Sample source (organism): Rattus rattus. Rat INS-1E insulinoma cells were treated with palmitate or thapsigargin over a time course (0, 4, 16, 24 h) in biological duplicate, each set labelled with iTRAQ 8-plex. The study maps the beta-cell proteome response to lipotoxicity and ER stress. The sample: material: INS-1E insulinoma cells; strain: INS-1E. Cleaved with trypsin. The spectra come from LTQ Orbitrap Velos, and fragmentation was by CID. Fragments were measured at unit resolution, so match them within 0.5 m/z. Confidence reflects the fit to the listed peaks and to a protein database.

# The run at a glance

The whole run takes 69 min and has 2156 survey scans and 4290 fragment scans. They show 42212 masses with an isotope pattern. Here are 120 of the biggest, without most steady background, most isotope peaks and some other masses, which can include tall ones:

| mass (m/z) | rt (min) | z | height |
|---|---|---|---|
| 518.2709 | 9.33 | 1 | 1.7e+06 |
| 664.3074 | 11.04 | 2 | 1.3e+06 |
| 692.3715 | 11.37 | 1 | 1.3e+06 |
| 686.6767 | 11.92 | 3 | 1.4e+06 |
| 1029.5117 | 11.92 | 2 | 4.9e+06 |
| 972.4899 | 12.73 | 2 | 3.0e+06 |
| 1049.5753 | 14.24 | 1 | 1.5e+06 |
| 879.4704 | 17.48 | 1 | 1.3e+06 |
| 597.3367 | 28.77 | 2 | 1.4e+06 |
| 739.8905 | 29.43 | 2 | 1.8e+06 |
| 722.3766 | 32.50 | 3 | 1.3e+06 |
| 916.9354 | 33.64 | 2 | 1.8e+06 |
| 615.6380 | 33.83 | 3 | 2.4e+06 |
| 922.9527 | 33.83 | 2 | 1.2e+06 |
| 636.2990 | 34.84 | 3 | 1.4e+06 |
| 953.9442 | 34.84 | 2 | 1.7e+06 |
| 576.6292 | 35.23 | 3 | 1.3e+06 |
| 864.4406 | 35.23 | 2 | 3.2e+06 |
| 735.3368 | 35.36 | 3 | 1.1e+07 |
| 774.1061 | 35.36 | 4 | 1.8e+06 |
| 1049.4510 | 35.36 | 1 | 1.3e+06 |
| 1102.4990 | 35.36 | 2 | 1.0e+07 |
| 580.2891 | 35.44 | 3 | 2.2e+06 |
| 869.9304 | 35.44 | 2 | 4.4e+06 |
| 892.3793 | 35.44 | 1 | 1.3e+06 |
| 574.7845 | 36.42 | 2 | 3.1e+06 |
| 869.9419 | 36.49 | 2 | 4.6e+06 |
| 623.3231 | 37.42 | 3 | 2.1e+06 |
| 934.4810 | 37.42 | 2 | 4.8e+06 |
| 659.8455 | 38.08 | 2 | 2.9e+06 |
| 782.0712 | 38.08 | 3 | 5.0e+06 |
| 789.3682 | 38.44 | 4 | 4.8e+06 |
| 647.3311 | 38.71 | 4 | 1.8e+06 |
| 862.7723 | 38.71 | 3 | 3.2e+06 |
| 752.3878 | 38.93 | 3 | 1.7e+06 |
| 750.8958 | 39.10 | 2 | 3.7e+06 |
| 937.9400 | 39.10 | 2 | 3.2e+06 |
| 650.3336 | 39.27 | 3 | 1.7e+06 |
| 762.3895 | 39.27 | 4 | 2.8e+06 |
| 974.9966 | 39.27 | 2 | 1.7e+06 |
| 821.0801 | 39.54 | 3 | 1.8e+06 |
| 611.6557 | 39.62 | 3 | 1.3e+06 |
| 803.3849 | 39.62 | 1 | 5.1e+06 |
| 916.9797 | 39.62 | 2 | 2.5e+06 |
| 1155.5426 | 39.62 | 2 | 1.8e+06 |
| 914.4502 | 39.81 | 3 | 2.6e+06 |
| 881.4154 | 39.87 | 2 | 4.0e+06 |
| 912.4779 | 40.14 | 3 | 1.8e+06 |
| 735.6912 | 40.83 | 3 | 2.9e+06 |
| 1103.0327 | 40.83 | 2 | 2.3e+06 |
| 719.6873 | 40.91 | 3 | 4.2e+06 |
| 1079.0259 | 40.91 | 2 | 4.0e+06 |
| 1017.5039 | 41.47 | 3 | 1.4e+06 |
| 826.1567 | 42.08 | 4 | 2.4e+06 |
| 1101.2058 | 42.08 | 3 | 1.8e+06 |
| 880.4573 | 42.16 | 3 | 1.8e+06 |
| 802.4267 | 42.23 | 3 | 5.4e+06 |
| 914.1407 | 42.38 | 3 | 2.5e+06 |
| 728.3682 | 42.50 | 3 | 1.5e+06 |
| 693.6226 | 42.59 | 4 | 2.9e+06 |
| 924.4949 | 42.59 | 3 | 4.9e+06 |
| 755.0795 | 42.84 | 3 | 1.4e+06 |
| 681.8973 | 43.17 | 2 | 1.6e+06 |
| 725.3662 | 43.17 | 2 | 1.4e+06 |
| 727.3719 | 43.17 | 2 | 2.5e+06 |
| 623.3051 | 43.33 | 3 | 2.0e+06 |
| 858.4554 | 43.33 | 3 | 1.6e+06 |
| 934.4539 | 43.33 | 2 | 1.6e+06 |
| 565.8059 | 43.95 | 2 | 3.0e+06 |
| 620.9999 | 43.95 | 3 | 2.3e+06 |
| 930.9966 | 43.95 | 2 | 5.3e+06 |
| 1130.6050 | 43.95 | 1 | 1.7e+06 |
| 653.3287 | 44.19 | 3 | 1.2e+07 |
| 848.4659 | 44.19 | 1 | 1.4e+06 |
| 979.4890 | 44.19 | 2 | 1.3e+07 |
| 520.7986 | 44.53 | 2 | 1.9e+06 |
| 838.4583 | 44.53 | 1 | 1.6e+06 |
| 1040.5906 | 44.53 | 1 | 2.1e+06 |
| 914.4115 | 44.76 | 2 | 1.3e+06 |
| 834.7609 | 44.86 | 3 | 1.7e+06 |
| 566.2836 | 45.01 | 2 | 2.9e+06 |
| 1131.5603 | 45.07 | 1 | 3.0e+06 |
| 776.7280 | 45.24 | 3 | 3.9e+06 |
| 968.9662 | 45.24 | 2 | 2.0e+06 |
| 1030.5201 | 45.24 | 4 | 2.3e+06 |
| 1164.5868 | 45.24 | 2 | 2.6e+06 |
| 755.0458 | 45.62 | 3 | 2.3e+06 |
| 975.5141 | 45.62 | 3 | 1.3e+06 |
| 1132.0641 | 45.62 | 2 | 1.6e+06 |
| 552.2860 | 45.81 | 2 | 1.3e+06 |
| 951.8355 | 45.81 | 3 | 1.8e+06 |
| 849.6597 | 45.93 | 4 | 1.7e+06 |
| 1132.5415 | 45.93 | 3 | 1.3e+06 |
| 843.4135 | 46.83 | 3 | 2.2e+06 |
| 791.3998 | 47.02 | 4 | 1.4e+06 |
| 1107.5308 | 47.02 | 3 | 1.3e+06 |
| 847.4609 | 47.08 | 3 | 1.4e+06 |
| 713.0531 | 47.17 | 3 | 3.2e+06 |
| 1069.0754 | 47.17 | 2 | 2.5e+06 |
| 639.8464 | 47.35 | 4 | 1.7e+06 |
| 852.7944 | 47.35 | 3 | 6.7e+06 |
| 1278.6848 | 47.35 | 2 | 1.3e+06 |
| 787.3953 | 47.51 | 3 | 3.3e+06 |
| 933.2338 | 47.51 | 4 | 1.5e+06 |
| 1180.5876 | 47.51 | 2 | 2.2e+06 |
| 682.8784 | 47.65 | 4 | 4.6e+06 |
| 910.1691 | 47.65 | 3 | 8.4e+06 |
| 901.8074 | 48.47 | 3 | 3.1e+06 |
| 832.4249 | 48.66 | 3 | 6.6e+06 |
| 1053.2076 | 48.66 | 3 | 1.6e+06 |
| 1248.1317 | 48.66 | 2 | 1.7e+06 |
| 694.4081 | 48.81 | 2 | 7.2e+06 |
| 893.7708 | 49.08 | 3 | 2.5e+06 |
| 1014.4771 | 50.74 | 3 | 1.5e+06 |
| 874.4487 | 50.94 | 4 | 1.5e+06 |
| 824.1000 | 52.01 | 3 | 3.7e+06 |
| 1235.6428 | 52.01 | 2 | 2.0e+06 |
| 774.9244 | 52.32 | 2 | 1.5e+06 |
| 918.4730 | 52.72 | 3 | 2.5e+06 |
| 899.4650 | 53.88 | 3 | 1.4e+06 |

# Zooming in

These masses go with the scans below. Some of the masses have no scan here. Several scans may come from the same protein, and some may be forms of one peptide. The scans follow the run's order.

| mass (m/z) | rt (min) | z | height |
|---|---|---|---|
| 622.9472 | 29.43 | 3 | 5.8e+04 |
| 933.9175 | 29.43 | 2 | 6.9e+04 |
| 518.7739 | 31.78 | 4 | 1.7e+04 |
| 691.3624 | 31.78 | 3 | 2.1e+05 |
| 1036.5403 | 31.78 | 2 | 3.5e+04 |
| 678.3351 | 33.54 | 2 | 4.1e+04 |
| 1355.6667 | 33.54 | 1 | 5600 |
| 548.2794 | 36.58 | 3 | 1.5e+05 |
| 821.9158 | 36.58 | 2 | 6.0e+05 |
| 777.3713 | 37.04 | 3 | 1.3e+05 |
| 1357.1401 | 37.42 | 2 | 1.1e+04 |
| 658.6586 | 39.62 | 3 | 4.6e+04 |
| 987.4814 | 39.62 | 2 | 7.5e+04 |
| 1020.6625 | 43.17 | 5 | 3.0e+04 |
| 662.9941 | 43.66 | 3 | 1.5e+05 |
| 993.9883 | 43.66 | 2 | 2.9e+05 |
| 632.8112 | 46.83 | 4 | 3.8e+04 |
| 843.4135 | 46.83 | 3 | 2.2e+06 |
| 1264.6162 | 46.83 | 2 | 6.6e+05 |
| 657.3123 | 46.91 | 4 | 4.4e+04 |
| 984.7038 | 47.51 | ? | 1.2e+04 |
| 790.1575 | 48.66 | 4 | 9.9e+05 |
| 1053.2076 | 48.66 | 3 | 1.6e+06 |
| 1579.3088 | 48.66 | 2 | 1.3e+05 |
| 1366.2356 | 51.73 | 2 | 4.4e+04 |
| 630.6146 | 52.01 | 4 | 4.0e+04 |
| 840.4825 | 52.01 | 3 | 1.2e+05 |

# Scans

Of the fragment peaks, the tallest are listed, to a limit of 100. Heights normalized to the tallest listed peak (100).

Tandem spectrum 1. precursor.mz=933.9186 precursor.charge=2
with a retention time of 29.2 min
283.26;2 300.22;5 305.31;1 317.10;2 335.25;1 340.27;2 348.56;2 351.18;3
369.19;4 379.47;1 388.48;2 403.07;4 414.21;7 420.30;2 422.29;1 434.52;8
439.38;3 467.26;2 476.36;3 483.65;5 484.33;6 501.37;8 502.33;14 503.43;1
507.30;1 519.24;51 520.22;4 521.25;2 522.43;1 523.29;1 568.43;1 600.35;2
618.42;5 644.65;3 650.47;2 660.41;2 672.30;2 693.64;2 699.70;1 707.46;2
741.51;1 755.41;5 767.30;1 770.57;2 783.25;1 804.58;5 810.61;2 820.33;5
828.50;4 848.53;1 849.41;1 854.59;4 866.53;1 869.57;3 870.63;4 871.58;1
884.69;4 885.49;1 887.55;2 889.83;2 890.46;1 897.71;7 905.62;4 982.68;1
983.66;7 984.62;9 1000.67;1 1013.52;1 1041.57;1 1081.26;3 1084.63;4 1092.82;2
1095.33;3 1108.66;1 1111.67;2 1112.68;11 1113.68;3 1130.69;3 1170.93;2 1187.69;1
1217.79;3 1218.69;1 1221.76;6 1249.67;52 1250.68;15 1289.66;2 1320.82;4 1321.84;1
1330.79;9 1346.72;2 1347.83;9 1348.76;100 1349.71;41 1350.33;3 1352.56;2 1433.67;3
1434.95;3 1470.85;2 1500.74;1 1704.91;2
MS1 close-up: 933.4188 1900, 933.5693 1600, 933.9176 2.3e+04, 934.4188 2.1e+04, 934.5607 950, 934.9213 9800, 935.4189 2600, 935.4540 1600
Call: [iTRAQ8plex]-ESEGFEEHVPSDNS (confidence 0.99)
Protein: Protein yippee-like (Ypel5, A6HA10, Rattus norvegicus)
Peak identities:
y(5)	519.24
y(6) +V	618.42
y(7) +H	755.41
y(13)	1433.67
b(1) +[iTRAQ8plex]-E	434.52
b(3) +SE	650.47
b(5) +GF	854.59
b(6) +E	983.66
b(7) +E	1112.68
b(8) +H	1249.67
b(9) +V	1348.76
y(5)-H2O	501.37
y(5)-NH3	502.33
b(9)-H2O	1330.79
a(7)	1084.63
a(8)	1221.76
a(9)	1320.82
y(5) iso1	520.22
b(7) iso1	1113.68
b(8) iso1	1250.68
b(9) iso1	1349.71

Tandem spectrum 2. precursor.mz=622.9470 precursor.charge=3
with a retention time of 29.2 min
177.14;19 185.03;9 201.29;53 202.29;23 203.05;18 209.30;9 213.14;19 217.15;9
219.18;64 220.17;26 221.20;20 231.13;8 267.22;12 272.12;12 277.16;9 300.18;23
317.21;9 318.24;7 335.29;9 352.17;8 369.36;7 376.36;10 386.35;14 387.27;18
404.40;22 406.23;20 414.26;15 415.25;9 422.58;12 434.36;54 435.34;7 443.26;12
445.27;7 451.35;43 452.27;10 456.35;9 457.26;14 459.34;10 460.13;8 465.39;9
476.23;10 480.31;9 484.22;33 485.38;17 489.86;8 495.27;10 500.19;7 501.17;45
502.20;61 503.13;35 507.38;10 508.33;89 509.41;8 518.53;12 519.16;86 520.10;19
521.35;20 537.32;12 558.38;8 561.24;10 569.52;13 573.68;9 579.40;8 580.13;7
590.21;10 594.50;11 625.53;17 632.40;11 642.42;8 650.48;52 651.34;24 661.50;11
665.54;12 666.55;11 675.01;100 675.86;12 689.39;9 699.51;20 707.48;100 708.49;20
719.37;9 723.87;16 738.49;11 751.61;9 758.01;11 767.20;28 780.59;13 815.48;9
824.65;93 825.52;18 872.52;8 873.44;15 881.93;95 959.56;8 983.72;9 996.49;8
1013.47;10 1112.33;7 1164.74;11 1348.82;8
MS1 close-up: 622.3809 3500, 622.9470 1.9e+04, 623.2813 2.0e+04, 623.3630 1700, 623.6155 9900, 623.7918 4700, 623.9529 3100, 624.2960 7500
The same neutral mass as scan 1, in a different charge state and at about the same time. Shared peaks include scan 1's b(1), b(3) and y(5).
Call: [iTRAQ8plex]-ESEGFEEHVPSDNS (confidence 0.99)
Protein: Protein yippee-like (Ypel5, A6HA10, Rattus norvegicus)
Peak identities:
y(2) +NS	220.17
y(3) +D	335.29
y(5) +PS	519.16
y(9)	1013.47
y(9) 2+	507.38
b(1) +[iTRAQ8plex]-E	434.36
b(2) +S	521.35
b(3) +E	650.48
b(4) +G	707.48
b(8) 2+	625.53
b(9) 2+ +V	675.01
b(11) 2+ +PS	767.20
b(12) 2+ +D	824.65
y(3)-H2O	317.21
y(7)-H2O 2+	369.36
y(9)-NH3	996.49
b(3)-H2O	632.40
b(4)-H2O	689.39
b(11)-H2O 2+	758.01
b(12)-H2O 2+	815.48
b(13)-H2O 2+	872.52
b(1) iso1	435.34
y(5) iso1	520.10
b(3) iso1	651.34
b(4) iso1	708.49

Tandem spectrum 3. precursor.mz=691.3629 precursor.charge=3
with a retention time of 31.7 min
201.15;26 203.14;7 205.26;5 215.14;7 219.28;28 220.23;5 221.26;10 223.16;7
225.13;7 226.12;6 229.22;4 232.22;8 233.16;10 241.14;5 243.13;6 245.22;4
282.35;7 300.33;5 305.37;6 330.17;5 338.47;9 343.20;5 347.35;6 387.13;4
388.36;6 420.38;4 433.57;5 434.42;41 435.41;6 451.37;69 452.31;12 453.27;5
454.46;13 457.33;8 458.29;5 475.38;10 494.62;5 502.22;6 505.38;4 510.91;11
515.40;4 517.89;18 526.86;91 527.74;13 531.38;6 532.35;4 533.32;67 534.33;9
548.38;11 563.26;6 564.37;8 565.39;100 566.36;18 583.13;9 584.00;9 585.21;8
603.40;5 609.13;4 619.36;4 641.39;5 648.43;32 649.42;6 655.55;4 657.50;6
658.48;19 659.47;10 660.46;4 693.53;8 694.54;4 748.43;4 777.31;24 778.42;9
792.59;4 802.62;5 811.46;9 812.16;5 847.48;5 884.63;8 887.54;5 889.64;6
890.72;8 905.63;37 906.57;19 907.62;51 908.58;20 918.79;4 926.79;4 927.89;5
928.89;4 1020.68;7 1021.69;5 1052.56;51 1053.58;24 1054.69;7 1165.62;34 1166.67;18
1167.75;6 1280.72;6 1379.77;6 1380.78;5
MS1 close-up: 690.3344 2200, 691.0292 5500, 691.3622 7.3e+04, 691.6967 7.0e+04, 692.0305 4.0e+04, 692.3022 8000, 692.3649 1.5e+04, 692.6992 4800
Call: [iTRAQ8plex]-EVDEQM[Oxidation]LN[Deamidated]VQNK[iTRAQ8plex] (confidence 0.98)
Protein: Tubulin beta-5 chain (Tubb5, P69897, Rattus norvegicus) (or a close relative)
Peak identities:
y(1) +K[iTRAQ8plex]	451.37
y(2) +N	565.39
y(3) +Q	693.53
y(4) +V	792.59
y(5) +N[Deamidated]	907.62
y(5) 2+	454.46
y(6) +L	1020.68
y(6) 2+	510.91
b(1) +[iTRAQ8plex]-E	434.42
b(2) +V	533.32
b(4) +DE	777.31
b(5) +Q	905.63
b(6) +M[Oxidation]	1052.56
b(6) 2+	526.86
b(7) +L	1165.62
b(8) +N[Deamidated]	1280.72
b(9) +V	1379.77
y(2)-NH3	548.38
b(2)-H2O	515.40
b(5)-H2O	887.54
b(6)-H2O 2+	517.89
a(2)	505.38
b(3) or y(8) 2+	648.43
b(1) iso1	435.41
y(1) iso1	452.31
b(2) iso1	534.33
y(2) iso1	566.36
y(3) iso1	694.54
b(4) iso1	778.42
b(5) iso1	906.57
y(5) iso1	908.58
b(6) iso1	1053.58
b(7) iso1	1166.67
b(9) iso1	1380.78

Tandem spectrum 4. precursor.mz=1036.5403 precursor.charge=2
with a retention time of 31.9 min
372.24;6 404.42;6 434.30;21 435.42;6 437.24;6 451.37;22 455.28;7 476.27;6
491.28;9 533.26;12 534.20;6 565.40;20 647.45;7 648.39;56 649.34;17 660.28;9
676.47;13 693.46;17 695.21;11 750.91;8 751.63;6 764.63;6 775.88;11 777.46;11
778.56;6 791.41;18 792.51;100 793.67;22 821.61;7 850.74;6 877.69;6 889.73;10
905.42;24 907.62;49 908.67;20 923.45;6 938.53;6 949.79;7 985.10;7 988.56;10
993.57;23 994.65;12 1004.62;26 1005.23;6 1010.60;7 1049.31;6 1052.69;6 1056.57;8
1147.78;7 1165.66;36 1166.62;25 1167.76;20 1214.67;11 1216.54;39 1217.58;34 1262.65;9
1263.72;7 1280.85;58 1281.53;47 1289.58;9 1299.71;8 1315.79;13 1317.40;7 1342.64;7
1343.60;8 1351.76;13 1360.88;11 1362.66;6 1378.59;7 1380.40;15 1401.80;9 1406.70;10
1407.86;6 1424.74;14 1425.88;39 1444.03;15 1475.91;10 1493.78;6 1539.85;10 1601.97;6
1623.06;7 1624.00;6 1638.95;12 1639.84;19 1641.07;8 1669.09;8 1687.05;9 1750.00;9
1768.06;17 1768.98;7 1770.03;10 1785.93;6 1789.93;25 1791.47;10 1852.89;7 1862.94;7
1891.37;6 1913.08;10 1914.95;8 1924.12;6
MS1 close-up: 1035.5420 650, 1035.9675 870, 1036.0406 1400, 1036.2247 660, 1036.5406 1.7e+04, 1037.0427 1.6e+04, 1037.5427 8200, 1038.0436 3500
Same neutral mass as scan 3, in a different charge state and at about the same time. Recurring here: that scan's b(4), b(5), b(7), y(1), y(2), y(3), y(4) and y(5).
Call: [iTRAQ8plex]-EVDEQM[Oxidation]LN[Deamidated]VQNK[iTRAQ8plex] (confidence 0.99)
Protein: Tubulin beta-5 chain (Tubb5, P69897, Rattus norvegicus) (or a close relative)
Peak identities:
y(1) +K[iTRAQ8plex]	451.37
y(2) +N	565.40
y(3) +Q	693.46
y(4) +V	792.51
y(5) +N[Deamidated]	907.62
y(9)	1424.74
y(10) +D	1539.85
y(11) +V	1638.95
b(1) +[iTRAQ8plex]-E	434.30
b(2) +V	533.26
b(3) +D	648.39
b(4) +E	777.46
b(5) +Q	905.42
b(7) +M[Oxidation]L	1165.66
y(3)-NH3	676.47
y(9)-H2O	1406.70
b(8)-H2O	1262.65
b(9)-NH3	1362.66
b(1) iso1	435.42
b(3) iso1	649.34
b(4) iso1	778.56
y(4) iso1	793.67
y(5) iso1	908.67
b(7) iso1	1166.62
y(9)-H2O iso1	1407.86

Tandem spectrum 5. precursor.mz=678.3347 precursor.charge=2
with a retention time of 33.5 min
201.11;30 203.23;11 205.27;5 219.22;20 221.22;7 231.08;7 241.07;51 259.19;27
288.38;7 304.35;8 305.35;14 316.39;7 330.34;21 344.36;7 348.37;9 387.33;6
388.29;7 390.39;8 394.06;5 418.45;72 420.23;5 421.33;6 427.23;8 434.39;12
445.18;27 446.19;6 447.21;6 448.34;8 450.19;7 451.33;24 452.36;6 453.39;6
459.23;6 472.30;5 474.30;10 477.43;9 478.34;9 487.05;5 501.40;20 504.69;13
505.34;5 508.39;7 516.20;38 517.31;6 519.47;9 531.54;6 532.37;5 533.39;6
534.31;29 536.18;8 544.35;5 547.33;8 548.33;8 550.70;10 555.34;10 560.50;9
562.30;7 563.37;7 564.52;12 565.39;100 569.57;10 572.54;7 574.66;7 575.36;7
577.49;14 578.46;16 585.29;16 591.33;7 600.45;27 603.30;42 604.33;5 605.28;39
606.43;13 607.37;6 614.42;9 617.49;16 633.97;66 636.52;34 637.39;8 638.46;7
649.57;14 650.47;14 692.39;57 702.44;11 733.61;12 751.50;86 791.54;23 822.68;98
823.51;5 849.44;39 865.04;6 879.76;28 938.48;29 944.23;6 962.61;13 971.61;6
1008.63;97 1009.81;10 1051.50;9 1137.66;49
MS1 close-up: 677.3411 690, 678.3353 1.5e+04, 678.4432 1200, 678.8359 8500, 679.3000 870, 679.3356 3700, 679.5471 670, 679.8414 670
Call: [iTRAQ8plex]-LM[Oxidation]VSAGEEEA (confidence 0.99)
Protein: Sphingomyelin phosphodiesterase 3 (Smpd3, O35049, Rattus norvegicus)
Peak identities:
y(2) +EA	219.22
y(3) +E	348.37
y(5) +GE	534.31
y(6) +A	605.28
y(7) +S	692.39
y(8) +V	791.54
y(9) +M[Oxidation]	938.48
b(1) +[iTRAQ8plex]-L	418.45
b(2) +M[Oxidation]	565.39
b(4) +VS	751.50
b(5) +A	822.68
b(7) +GE	1008.63
b(8) +E	1137.66
y(4)-H2O	459.23
b(2)-H2O	547.33
b(4)-H2O	733.61
a(1)	390.39
a(3)	636.52
y(6) iso1	606.43
b(5) iso1	823.51
b(7) iso1	1009.81

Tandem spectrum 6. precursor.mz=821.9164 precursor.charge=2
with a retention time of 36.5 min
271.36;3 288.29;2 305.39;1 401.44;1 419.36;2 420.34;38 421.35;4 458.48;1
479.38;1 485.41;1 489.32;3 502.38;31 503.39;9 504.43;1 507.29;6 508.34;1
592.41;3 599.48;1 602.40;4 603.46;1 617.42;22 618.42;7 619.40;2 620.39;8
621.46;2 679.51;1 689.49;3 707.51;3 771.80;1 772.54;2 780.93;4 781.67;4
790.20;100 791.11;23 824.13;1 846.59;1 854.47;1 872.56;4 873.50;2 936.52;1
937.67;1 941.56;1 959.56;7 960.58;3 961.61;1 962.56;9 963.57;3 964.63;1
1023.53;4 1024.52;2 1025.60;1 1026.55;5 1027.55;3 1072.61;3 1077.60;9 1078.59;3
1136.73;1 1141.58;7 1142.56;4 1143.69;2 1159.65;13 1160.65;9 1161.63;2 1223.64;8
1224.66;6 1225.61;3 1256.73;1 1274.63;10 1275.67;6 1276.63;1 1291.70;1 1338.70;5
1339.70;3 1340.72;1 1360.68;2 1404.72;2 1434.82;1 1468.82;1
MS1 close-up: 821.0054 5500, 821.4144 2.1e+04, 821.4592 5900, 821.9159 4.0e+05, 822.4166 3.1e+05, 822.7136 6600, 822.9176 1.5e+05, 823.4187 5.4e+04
Call: [iTRAQ8plex]-DSLSM[Oxidation]GDDTLLR (confidence 0.99)
Protein: Receptor-type tyrosine-protein phosphatase N2 (Ptprn2, Q63475, Rattus norvegicus)
Peak identities:
y(2) +LR	288.29
y(4) +TL	502.38
y(5) +D	617.42
y(9)	1023.53
y(11) +SL	1223.64
b(1) +[iTRAQ8plex]-D	420.34
b(2) +S	507.29
b(3) +L	620.39
b(4) +S	707.51
b(7) +M[Oxidation]GD	1026.55
b(8) +D	1141.58
b(2)-H2O	489.32
b(3)-H2O	602.40
b(4)-H2O	689.49
b(10)-NH3	1338.70
a(3)	592.41
b(1) iso1	421.35
y(4) iso1	503.39
b(2) iso1	508.34
b(3)-H2O iso1	603.46
y(5) iso1	618.42
b(3) iso1	621.46
y(9) iso1	1024.52
b(7) iso1	1027.55
b(8) iso1	1142.56
b(10)-NH3 iso1	1339.70

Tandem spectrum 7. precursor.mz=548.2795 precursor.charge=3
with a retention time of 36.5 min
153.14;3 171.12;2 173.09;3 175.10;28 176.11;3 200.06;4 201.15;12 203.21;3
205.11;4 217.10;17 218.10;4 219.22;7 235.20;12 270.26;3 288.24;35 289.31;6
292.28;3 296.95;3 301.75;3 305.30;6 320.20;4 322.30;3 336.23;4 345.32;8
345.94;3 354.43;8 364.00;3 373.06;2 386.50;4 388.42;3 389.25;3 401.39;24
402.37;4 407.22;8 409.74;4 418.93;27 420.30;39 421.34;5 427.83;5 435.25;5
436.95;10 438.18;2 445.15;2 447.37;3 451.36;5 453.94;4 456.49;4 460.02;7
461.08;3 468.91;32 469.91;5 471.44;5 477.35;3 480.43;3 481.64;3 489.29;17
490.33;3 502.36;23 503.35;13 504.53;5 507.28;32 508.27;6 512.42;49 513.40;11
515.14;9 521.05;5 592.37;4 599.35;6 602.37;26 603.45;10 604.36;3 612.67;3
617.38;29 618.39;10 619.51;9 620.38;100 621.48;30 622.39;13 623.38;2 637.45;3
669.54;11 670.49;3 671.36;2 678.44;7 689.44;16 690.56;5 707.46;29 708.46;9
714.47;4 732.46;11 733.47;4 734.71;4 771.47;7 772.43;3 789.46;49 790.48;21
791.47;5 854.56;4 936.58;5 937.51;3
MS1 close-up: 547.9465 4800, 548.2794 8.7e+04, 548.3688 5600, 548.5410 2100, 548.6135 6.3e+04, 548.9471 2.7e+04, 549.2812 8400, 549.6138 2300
The same neutral mass as scan 6, at another charge and at about the same time. Recurring here: scan 6's b(1), b(2), b(3), b(4), y(2), y(4) and y(5).
Call: [iTRAQ8plex]-DSLSM[Oxidation]GDDTLLR (confidence 0.99)
Protein: Receptor-type tyrosine-protein phosphatase N2 (Ptprn2, Q63475, Rattus norvegicus)
Peak identities:
y(1) +R	175.10
y(2) +L	288.24
y(3) +L	401.39
y(3) 2+	201.15
y(4) +T	502.36
y(5) +D	617.38
y(6) +D	732.46
y(7) +G	789.46
y(8) 2+ +M[Oxidation]	468.91
y(9) 2+ +S	512.42
b(1) +[iTRAQ8plex]-D	420.30
b(2) +S	507.28
b(3) +L	620.38
b(4) +S	707.46
b(4) 2+	354.43
y(2)-H2O	270.26
y(5)-H2O	599.35
b(2)-H2O	489.29
b(3)-H2O	602.37
b(4)-H2O	689.44
b(10)-H2O 2+	669.54
a(3)	592.37
y(3) iso1	402.37
b(1) iso1	421.34
b(2)-H2O iso1	490.33
b(2) iso1	508.27
b(3)-H2O iso1	603.45
y(5) iso1	618.39
b(3) iso1	621.48
b(4)-H2O iso1	690.56
b(4) iso1	708.46
y(6) iso1	733.47
y(7) iso1	790.48

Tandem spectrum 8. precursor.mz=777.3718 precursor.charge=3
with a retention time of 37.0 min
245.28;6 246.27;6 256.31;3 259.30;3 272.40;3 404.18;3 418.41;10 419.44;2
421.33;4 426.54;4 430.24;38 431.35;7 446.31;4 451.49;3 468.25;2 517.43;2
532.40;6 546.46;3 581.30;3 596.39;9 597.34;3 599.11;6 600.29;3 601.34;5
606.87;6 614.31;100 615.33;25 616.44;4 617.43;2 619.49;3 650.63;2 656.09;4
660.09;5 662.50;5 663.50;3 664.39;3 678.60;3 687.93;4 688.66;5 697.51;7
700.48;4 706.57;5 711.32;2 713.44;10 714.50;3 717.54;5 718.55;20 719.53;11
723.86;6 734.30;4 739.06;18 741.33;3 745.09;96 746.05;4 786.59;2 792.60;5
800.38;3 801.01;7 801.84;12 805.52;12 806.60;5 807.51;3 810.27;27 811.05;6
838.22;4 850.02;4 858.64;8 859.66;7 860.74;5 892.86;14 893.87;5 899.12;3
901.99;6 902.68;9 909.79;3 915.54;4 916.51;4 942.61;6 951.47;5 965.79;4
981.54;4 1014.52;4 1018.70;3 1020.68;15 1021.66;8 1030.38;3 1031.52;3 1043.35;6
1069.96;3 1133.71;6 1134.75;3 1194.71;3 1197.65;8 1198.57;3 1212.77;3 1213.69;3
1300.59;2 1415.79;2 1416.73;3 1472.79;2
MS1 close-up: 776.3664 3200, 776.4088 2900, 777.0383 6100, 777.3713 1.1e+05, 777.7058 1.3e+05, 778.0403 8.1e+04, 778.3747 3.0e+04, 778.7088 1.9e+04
Call: [iTRAQ8plex]-INSVSSQLS[Phospho]DGPM[Oxidation]PSPSAR (confidence 0.65); else [iTRAQ8plex]-INSVSSQLS[Phospho]DGP[Oxidation]MPSPSAR (confidence 0.35)
Protein: Receptor-type tyrosine-protein phosphatase N2 (Ptprn2, Q63475, Rattus norvegicus)
Peak identities (best match):
y(2) +AR	246.27
y(4) +PS	430.24
y(5) +S	517.43
y(6) +P	614.31
y(9) +GPM[Oxidation]	915.54
y(11) +S[Phospho]D	1197.65
b(1) +[iTRAQ8plex]-I	418.41
b(2) +N	532.40
b(3) +S	619.49
b(4) +V	718.55
b(5) +S	805.52
b(6) +S	892.86
b(7) +Q	1020.68
b(8) +L	1133.71
b(10) +S[Phospho]D	1415.79
b(11) +G	1472.79
y(6)-H2O	596.39
b(13)-H3PO4 2+	810.27
y(8) or b(14)-H3PO4 2+	858.64
precursor-H3PO4 3+	745.09
b(1) iso1	419.44
y(4) iso1	431.35
y(6)-H2O iso1	597.34
y(6) iso1	615.33
b(4) iso1	719.53
b(5) iso1	806.60
b(6) iso1	893.87
b(7) iso1	1021.66
b(8) iso1	1134.75
y(11) iso1	1198.57

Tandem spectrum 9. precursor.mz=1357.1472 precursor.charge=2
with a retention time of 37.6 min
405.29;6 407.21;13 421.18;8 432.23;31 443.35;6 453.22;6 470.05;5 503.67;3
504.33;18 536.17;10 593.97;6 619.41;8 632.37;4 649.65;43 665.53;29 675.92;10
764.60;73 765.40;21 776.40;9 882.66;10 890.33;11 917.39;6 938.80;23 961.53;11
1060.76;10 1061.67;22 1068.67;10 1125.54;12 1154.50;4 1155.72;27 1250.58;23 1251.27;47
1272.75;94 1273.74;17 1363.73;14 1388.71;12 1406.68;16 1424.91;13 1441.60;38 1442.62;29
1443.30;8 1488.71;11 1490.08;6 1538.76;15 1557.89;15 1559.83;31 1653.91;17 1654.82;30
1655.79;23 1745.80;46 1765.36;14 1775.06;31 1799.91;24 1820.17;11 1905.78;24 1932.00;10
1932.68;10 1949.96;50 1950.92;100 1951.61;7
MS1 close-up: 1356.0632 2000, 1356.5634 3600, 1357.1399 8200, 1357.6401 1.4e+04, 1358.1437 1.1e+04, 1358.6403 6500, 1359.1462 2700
Call: [iTRAQ8plex]-SSTLAPAQPDGTESEW[Dioxidation]TDVETR (confidence 0.40)
Protein: Kinesin family member 23 (Kif23, A0A8I6GJ20, Rattus norvegicus), if the peptide is right
Peak identities:
y(3) +ETR	405.29
y(4) +V	504.33
y(5) +D	619.41
y(7) +W[Dioxidation]T	938.80
y(9) +SE	1154.50
y(12) +GTE	1441.60
y(14) +PD	1653.91
y(17) +PAQ	1949.96
b(5)	764.60
b(8) +PAQ	1060.76
b(10) +PD	1272.75
b(13) +GTE	1559.83
y(13)-H2O	1538.76
y(15)-H2O 2+	882.66
y(17)-H2O	1932.00
a(4)	665.53
b(5) iso1	765.40
b(10) iso1	1273.74
y(12) iso1	1442.62

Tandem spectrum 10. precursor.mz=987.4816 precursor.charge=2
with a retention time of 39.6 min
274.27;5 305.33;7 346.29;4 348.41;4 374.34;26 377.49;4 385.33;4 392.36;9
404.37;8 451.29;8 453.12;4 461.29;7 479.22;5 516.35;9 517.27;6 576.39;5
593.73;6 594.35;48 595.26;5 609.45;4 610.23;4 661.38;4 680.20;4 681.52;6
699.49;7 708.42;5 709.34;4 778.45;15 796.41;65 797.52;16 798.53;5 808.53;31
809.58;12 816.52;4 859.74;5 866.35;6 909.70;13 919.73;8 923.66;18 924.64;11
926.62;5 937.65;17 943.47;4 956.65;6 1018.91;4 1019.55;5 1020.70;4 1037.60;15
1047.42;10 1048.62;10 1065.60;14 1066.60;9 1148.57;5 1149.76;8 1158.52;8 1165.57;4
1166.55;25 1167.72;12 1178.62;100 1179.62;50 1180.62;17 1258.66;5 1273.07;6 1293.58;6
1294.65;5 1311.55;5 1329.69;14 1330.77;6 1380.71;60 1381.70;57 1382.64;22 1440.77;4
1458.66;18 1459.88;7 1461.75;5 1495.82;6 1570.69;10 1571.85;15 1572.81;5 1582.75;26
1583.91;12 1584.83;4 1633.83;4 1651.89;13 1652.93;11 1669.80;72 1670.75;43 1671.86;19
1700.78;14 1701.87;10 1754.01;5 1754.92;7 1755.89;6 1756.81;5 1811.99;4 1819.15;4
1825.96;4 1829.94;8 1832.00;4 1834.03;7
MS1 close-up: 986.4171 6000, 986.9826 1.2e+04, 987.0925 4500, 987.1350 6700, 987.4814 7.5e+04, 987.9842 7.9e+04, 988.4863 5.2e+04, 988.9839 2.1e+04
Call: [iTRAQ8plex]-SSDSDLQEYELEVR (confidence 0.99)
Protein: Fibronectin type III domain containing 3B (Fndc3b, A0ABK0LL52, Rattus norvegicus)
Peak identities:
y(2) +VR	274.27
y(4) +LE	516.35
y(6) +YE	808.53
y(7) +E	937.65
y(8) +Q	1065.60
y(9) +L	1178.62
y(11) +SD	1380.71
y(12) +D	1495.82
y(13) +S	1582.75
b(1) +[iTRAQ8plex]-S	392.36
b(2) +S	479.22
b(3) +D	594.35
b(4) +S	681.52
b(5) +D	796.41
b(7) +LQ	1037.60
b(8) +E	1166.55
b(9) +Y	1329.69
b(10) +E	1458.66
b(11) +L	1571.85
b(12) +E	1700.78
y(3)-H2O	385.33
b(2)-H2O	461.29
b(3)-H2O	576.39
b(5)-H2O	778.45
b(7)-H2O	1019.55
b(8)-H2O	1148.57
b(9)-H2O	1311.55
b(10)-H2O	1440.77
a(2)	451.29
b(3) iso1	595.26
b(5) iso1	797.52
y(6) iso1	809.58
b(7)-H2O iso1	1020.70
y(8) iso1	1066.60
b(8) iso1	1167.72
y(9) iso1	1179.62
b(9) iso1	1330.77
y(11) iso1	1381.70
b(11) iso1	1572.81
y(13) iso1	1583.91
b(12) iso1	1701.87

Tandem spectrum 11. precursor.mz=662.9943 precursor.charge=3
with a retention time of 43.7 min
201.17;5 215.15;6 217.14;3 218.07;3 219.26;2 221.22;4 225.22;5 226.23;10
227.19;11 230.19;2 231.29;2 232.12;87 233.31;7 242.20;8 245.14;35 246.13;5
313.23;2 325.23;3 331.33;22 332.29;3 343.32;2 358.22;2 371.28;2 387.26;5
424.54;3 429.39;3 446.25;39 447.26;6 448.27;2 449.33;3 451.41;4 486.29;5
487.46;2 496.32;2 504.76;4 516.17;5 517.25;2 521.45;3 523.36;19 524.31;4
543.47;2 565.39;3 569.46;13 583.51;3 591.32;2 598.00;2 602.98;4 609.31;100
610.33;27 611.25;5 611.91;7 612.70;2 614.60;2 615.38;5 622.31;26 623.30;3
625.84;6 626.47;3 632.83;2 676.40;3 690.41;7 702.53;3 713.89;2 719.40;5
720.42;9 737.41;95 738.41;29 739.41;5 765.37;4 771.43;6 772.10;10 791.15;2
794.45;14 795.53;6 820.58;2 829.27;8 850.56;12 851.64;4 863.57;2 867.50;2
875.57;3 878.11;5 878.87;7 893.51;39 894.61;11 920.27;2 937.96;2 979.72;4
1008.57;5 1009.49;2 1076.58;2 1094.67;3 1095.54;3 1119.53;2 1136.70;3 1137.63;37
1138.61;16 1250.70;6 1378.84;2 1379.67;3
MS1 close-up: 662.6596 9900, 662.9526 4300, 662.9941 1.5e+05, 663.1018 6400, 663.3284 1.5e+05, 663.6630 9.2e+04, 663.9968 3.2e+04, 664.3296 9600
Call: [iTRAQ8plex]-W[Dioxidation]VDGVDEIQYDVGR (confidence 0.90)
Protein: Syntaxin 16 (Stx16, D3Z9R7, Rattus norvegicus)
Peak identities:
y(2) +GR	232.12
y(3) +V	331.33
y(4) +D	446.25
y(5) +Y	609.31
y(7) +IQ	850.56
y(9) +DE	1094.67
b(1) +[iTRAQ8plex]-W[Dioxidation]	523.36
b(2) +V	622.31
b(4) +DG	794.45
b(5) +V	893.51
b(6) +D	1008.57
b(7) +E	1137.63
b(7) 2+	569.46
b(9) +IQ	1378.84
b(10) 2+ +Y	771.43
y(3)-H2O	313.23
y(5)-H2O	591.32
y(6)-NH3	720.42
y(9)-H2O	1076.58
b(7)-H2O	1119.53
y(6) or b(3)	737.41
y(4) iso1	447.26
b(1) iso1	524.31
y(5) iso1	610.33
b(2) iso1	623.30
b(4) iso1	795.53
y(7) iso1	851.64
b(5) iso1	894.61
b(6) iso1	1009.49
b(7) iso1	1138.61

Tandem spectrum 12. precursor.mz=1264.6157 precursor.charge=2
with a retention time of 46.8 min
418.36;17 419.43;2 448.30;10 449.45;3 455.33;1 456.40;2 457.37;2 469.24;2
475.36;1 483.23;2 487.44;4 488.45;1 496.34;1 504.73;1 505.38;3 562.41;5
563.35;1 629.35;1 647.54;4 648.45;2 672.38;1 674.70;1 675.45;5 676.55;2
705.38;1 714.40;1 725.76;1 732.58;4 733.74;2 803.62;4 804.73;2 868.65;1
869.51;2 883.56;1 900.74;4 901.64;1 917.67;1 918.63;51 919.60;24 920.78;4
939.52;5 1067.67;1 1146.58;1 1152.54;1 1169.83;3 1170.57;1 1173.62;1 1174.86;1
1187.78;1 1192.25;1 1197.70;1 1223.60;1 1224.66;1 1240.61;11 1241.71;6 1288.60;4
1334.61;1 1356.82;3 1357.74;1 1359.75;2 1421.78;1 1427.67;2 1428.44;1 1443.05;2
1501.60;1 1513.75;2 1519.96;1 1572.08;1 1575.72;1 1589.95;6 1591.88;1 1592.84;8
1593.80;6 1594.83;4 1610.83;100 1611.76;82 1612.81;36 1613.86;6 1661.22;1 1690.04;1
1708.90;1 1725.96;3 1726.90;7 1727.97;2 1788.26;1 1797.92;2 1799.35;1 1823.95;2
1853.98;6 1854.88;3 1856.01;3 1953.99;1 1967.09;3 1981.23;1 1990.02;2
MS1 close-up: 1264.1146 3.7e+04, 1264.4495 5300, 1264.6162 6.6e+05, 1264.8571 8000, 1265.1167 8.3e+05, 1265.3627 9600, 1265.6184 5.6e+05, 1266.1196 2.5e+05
Call: [iTRAQ8plex]-LSGLGADPSADATEAYQELC[Carbamidomethyl]R (confidence 0.99)
Protein: Receptor-type tyrosine-protein phosphatase N2 (Ptprn2, Q63475, Rattus norvegicus)
Peak identities:
y(3) +LC[Carbamidomethyl]R	448.30
y(7)	939.52
y(10) +ATE	1240.61
y(14)	1610.83
y(15) +D	1725.96
y(17) +GA	1853.98
y(18) +L	1967.09
b(1) +[iTRAQ8plex]-L	418.36
b(2) +S	505.38
b(3) +G	562.41
b(4) +L	675.45
b(5) +G	732.58
b(6) +A	803.62
b(7) +D	918.63
b(11)	1288.60
b(14) +ATE	1589.95
b(16) +AY	1823.95
y(14)-H2O	1592.84
b(2)-H2O	487.44
a(4)	647.54
b(1) iso1	419.43
y(3) iso1	449.45
b(2)-H2O iso1	488.45
b(3) iso1	563.35
b(4) iso1	676.55
b(5) iso1	733.74
b(6) iso1	804.73
b(7) iso1	919.60
y(10) iso1	1241.71
y(14) iso1	1611.76
y(17) iso1	1854.88

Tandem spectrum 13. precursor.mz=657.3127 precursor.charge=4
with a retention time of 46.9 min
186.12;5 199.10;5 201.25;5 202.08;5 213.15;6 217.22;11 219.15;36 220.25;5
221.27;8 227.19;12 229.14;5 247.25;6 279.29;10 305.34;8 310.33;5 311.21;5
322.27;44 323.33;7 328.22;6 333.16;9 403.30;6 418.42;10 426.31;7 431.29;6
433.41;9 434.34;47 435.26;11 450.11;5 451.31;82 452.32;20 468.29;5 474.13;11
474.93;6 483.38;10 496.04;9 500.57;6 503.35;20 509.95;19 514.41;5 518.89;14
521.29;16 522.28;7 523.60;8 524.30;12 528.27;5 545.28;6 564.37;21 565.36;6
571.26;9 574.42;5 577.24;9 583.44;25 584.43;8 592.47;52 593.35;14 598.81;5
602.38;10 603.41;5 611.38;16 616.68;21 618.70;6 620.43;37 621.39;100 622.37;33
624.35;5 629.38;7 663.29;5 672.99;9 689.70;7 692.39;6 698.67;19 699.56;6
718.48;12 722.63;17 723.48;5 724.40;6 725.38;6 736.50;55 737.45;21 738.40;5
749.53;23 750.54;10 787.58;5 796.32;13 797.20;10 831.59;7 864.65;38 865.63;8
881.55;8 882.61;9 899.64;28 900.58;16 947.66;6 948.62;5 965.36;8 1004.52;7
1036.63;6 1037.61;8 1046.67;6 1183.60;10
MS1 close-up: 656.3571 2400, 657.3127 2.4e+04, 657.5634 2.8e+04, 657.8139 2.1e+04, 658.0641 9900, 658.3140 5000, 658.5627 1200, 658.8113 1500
Call: unidentified

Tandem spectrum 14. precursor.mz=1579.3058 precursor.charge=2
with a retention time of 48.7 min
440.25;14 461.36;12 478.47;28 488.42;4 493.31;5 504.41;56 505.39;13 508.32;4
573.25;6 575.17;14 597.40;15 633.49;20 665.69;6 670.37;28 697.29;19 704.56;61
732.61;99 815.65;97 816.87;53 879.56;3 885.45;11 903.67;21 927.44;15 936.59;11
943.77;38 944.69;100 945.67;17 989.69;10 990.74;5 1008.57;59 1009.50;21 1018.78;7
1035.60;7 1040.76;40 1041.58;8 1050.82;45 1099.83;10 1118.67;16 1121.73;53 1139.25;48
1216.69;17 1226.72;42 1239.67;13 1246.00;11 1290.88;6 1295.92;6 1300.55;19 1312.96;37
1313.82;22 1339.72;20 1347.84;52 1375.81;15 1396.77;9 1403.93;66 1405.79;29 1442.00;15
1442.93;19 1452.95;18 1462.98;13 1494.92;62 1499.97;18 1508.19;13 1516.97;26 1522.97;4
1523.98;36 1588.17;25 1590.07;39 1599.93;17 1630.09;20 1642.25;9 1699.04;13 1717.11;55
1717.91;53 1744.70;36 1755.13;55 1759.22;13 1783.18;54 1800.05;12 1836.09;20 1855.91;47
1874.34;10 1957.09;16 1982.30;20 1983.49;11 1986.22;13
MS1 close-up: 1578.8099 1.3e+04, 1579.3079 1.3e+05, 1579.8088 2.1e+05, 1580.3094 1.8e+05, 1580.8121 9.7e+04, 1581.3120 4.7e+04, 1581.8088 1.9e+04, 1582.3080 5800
Call: [iTRAQ8plex]-AAGEVM[Oxidation]EPANLLAEEK[iTRAQ8plex]DEDLLFE (confidence 0.99)
Protein: V-type proton ATPase subunit D (Atp6v1d, A0A8I6A161, Rattus norvegicus)
Peak identities:
y(8)	1312.96
y(9) +E	1442.00
y(12) +LAE	1755.13
y(14) +NL	1982.30
b(3) +[iTRAQ8plex]-AAG	504.41
b(4) +E	633.49
b(5) +V	732.61
b(6) +M[Oxidation]	879.56
b(7) +E	1008.57
b(10) +PAN	1290.88
b(11) +L	1403.93
b(12) +L	1516.97
b(13) +A	1588.17
b(14) +E	1717.11
y(8)-NH3	1295.92
b(12)-NH3	1499.97
b(14)-H2O	1699.04
b(3) iso1	505.39
b(7) iso1	1009.50
y(8) iso1	1313.82
b(14) iso1	1717.91
y(14) iso1	1983.49

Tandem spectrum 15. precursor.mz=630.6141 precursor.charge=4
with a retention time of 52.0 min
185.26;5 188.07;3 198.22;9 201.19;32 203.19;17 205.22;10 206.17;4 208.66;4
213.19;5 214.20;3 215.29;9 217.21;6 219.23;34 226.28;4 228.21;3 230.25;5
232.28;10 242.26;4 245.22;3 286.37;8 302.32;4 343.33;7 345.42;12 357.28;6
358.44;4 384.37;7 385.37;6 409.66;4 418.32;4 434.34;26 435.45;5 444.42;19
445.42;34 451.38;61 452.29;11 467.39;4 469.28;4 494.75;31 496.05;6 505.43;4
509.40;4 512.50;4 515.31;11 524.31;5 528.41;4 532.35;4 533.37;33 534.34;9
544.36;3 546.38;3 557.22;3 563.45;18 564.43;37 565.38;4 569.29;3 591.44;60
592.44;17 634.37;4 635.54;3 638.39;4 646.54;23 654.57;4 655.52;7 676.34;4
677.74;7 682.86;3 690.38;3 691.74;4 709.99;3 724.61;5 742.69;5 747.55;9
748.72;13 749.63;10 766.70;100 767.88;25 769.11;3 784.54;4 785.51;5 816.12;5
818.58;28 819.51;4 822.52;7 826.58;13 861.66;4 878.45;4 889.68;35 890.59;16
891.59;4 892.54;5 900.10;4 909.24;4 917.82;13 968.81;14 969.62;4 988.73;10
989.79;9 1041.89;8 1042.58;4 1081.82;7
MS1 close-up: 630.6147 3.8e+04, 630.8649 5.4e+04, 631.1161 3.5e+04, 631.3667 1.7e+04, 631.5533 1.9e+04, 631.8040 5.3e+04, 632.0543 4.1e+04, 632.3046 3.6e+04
Call: [iTRAQ8plex]-EVLGDAVPDDILTEAILK[iTRAQ8plex] (confidence 0.99)
Protein: HBS1-like protein (Hbs1l, Q6AXM7, Rattus norvegicus)
Peak identities:
y(1) +K[iTRAQ8plex]	451.38
y(2) +L	564.43
y(4) +AI	748.72
y(11) 2+	766.70
y(12) 2+ +V	816.12
y(14) 2+ +DA	909.24
b(1) +[iTRAQ8plex]-E	434.34
b(2) +V	533.37
b(3) +L	646.54
b(5) +GD	818.58
b(6) +A	889.68
b(6) 2+	445.42
b(7) +V	988.73
b(2)-H2O	515.31
a(2)	505.43
b(1) iso1	435.45
y(1) iso1	452.29
b(2) iso1	534.34
y(2) iso1	565.38
b(5) iso1	819.51
b(6) iso1	890.59

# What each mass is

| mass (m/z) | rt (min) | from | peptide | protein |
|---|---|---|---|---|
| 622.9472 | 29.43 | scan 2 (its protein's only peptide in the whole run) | [iTRAQ8plex]-ESEGFEEHVPSDNS | Ypel5 (rests on one peptide) |
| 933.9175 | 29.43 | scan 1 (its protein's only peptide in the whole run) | [iTRAQ8plex]-ESEGFEEHVPSDNS | Ypel5 (rests on one peptide) |
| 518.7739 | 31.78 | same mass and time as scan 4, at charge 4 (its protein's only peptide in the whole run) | [iTRAQ8plex]-EVDEQM[Oxidation]LN[Deamidated]VQNK[iTRAQ8plex] | Tubb5 (or a close relative) (rests on one peptide) |
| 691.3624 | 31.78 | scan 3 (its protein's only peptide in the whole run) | [iTRAQ8plex]-EVDEQM[Oxidation]LN[Deamidated]VQNK[iTRAQ8plex] | Tubb5 (or a close relative) (rests on one peptide) |
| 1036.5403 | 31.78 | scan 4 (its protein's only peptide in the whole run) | [iTRAQ8plex]-EVDEQM[Oxidation]LN[Deamidated]VQNK[iTRAQ8plex] | Tubb5 (or a close relative) (rests on one peptide) |
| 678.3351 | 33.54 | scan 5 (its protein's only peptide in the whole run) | [iTRAQ8plex]-LM[Oxidation]VSAGEEEA | Smpd3 (rests on one peptide) |
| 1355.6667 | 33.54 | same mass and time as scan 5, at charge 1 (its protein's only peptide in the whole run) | [iTRAQ8plex]-LM[Oxidation]VSAGEEEA | Smpd3 (rests on one peptide) |
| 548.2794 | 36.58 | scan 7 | [iTRAQ8plex]-DSLSM[Oxidation]GDDTLLR | Ptprn2 |
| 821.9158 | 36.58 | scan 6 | [iTRAQ8plex]-DSLSM[Oxidation]GDDTLLR | Ptprn2 |
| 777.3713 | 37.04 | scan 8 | [iTRAQ8plex]-INSVSSQLS[Phospho]DGPM[Oxidation]PSPSAR (site uncertain) | Ptprn2 |
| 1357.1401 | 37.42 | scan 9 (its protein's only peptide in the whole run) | [iTRAQ8plex]-SSTLAPAQPDGTESEW[Dioxidation]TDVETR (only a guess) | Kif23, if the peptide is right (rests on one peptide) |
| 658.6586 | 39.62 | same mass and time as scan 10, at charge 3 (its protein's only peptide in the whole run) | [iTRAQ8plex]-SSDSDLQEYELEVR | Fndc3b (rests on one peptide) |
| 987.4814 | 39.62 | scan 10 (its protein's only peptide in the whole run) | [iTRAQ8plex]-SSDSDLQEYELEVR | Fndc3b (rests on one peptide) |
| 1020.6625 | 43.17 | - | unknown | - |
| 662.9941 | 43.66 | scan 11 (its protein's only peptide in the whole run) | [iTRAQ8plex]-W[Dioxidation]VDGVDEIQYDVGR | Stx16 (rests on one peptide) |
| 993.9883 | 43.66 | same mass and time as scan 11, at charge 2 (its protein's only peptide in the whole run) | [iTRAQ8plex]-W[Dioxidation]VDGVDEIQYDVGR | Stx16 (rests on one peptide) |
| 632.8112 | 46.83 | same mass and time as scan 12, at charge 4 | [iTRAQ8plex]-LSGLGADPSADATEAYQELC[Carbamidomethyl]R | Ptprn2 |
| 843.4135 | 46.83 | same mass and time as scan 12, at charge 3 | [iTRAQ8plex]-LSGLGADPSADATEAYQELC[Carbamidomethyl]R | Ptprn2 |
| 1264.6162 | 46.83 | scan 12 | [iTRAQ8plex]-LSGLGADPSADATEAYQELC[Carbamidomethyl]R | Ptprn2 |
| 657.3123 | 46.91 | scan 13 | unknown | - |
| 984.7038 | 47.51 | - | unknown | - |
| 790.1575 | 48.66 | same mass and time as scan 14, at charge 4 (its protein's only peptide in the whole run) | [iTRAQ8plex]-AAGEVM[Oxidation]EPANLLAEEK[iTRAQ8plex]DEDLLFE | Atp6v1d (rests on one peptide) |
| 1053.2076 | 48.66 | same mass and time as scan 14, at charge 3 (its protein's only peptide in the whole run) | [iTRAQ8plex]-AAGEVM[Oxidation]EPANLLAEEK[iTRAQ8plex]DEDLLFE | Atp6v1d (rests on one peptide) |
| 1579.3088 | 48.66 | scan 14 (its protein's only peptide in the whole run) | [iTRAQ8plex]-AAGEVM[Oxidation]EPANLLAEEK[iTRAQ8plex]DEDLLFE | Atp6v1d (rests on one peptide) |
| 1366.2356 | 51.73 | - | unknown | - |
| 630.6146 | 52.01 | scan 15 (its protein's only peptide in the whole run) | [iTRAQ8plex]-EVLGDAVPDDILTEAILK[iTRAQ8plex] | Hbs1l (rests on one peptide) |
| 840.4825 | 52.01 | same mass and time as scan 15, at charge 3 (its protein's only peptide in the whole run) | [iTRAQ8plex]-EVLGDAVPDDILTEAILK[iTRAQ8plex] | Hbs1l (rests on one peptide) |

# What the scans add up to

- Scans 6, 7, 8 and 12: 3 peptides of Receptor-type tyrosine-protein phosphatase N2 (Ptprn2, Q63475, Rattus norvegicus). These scans cover residues 290-301, 640-660 and 679-697 of its 1004 residues.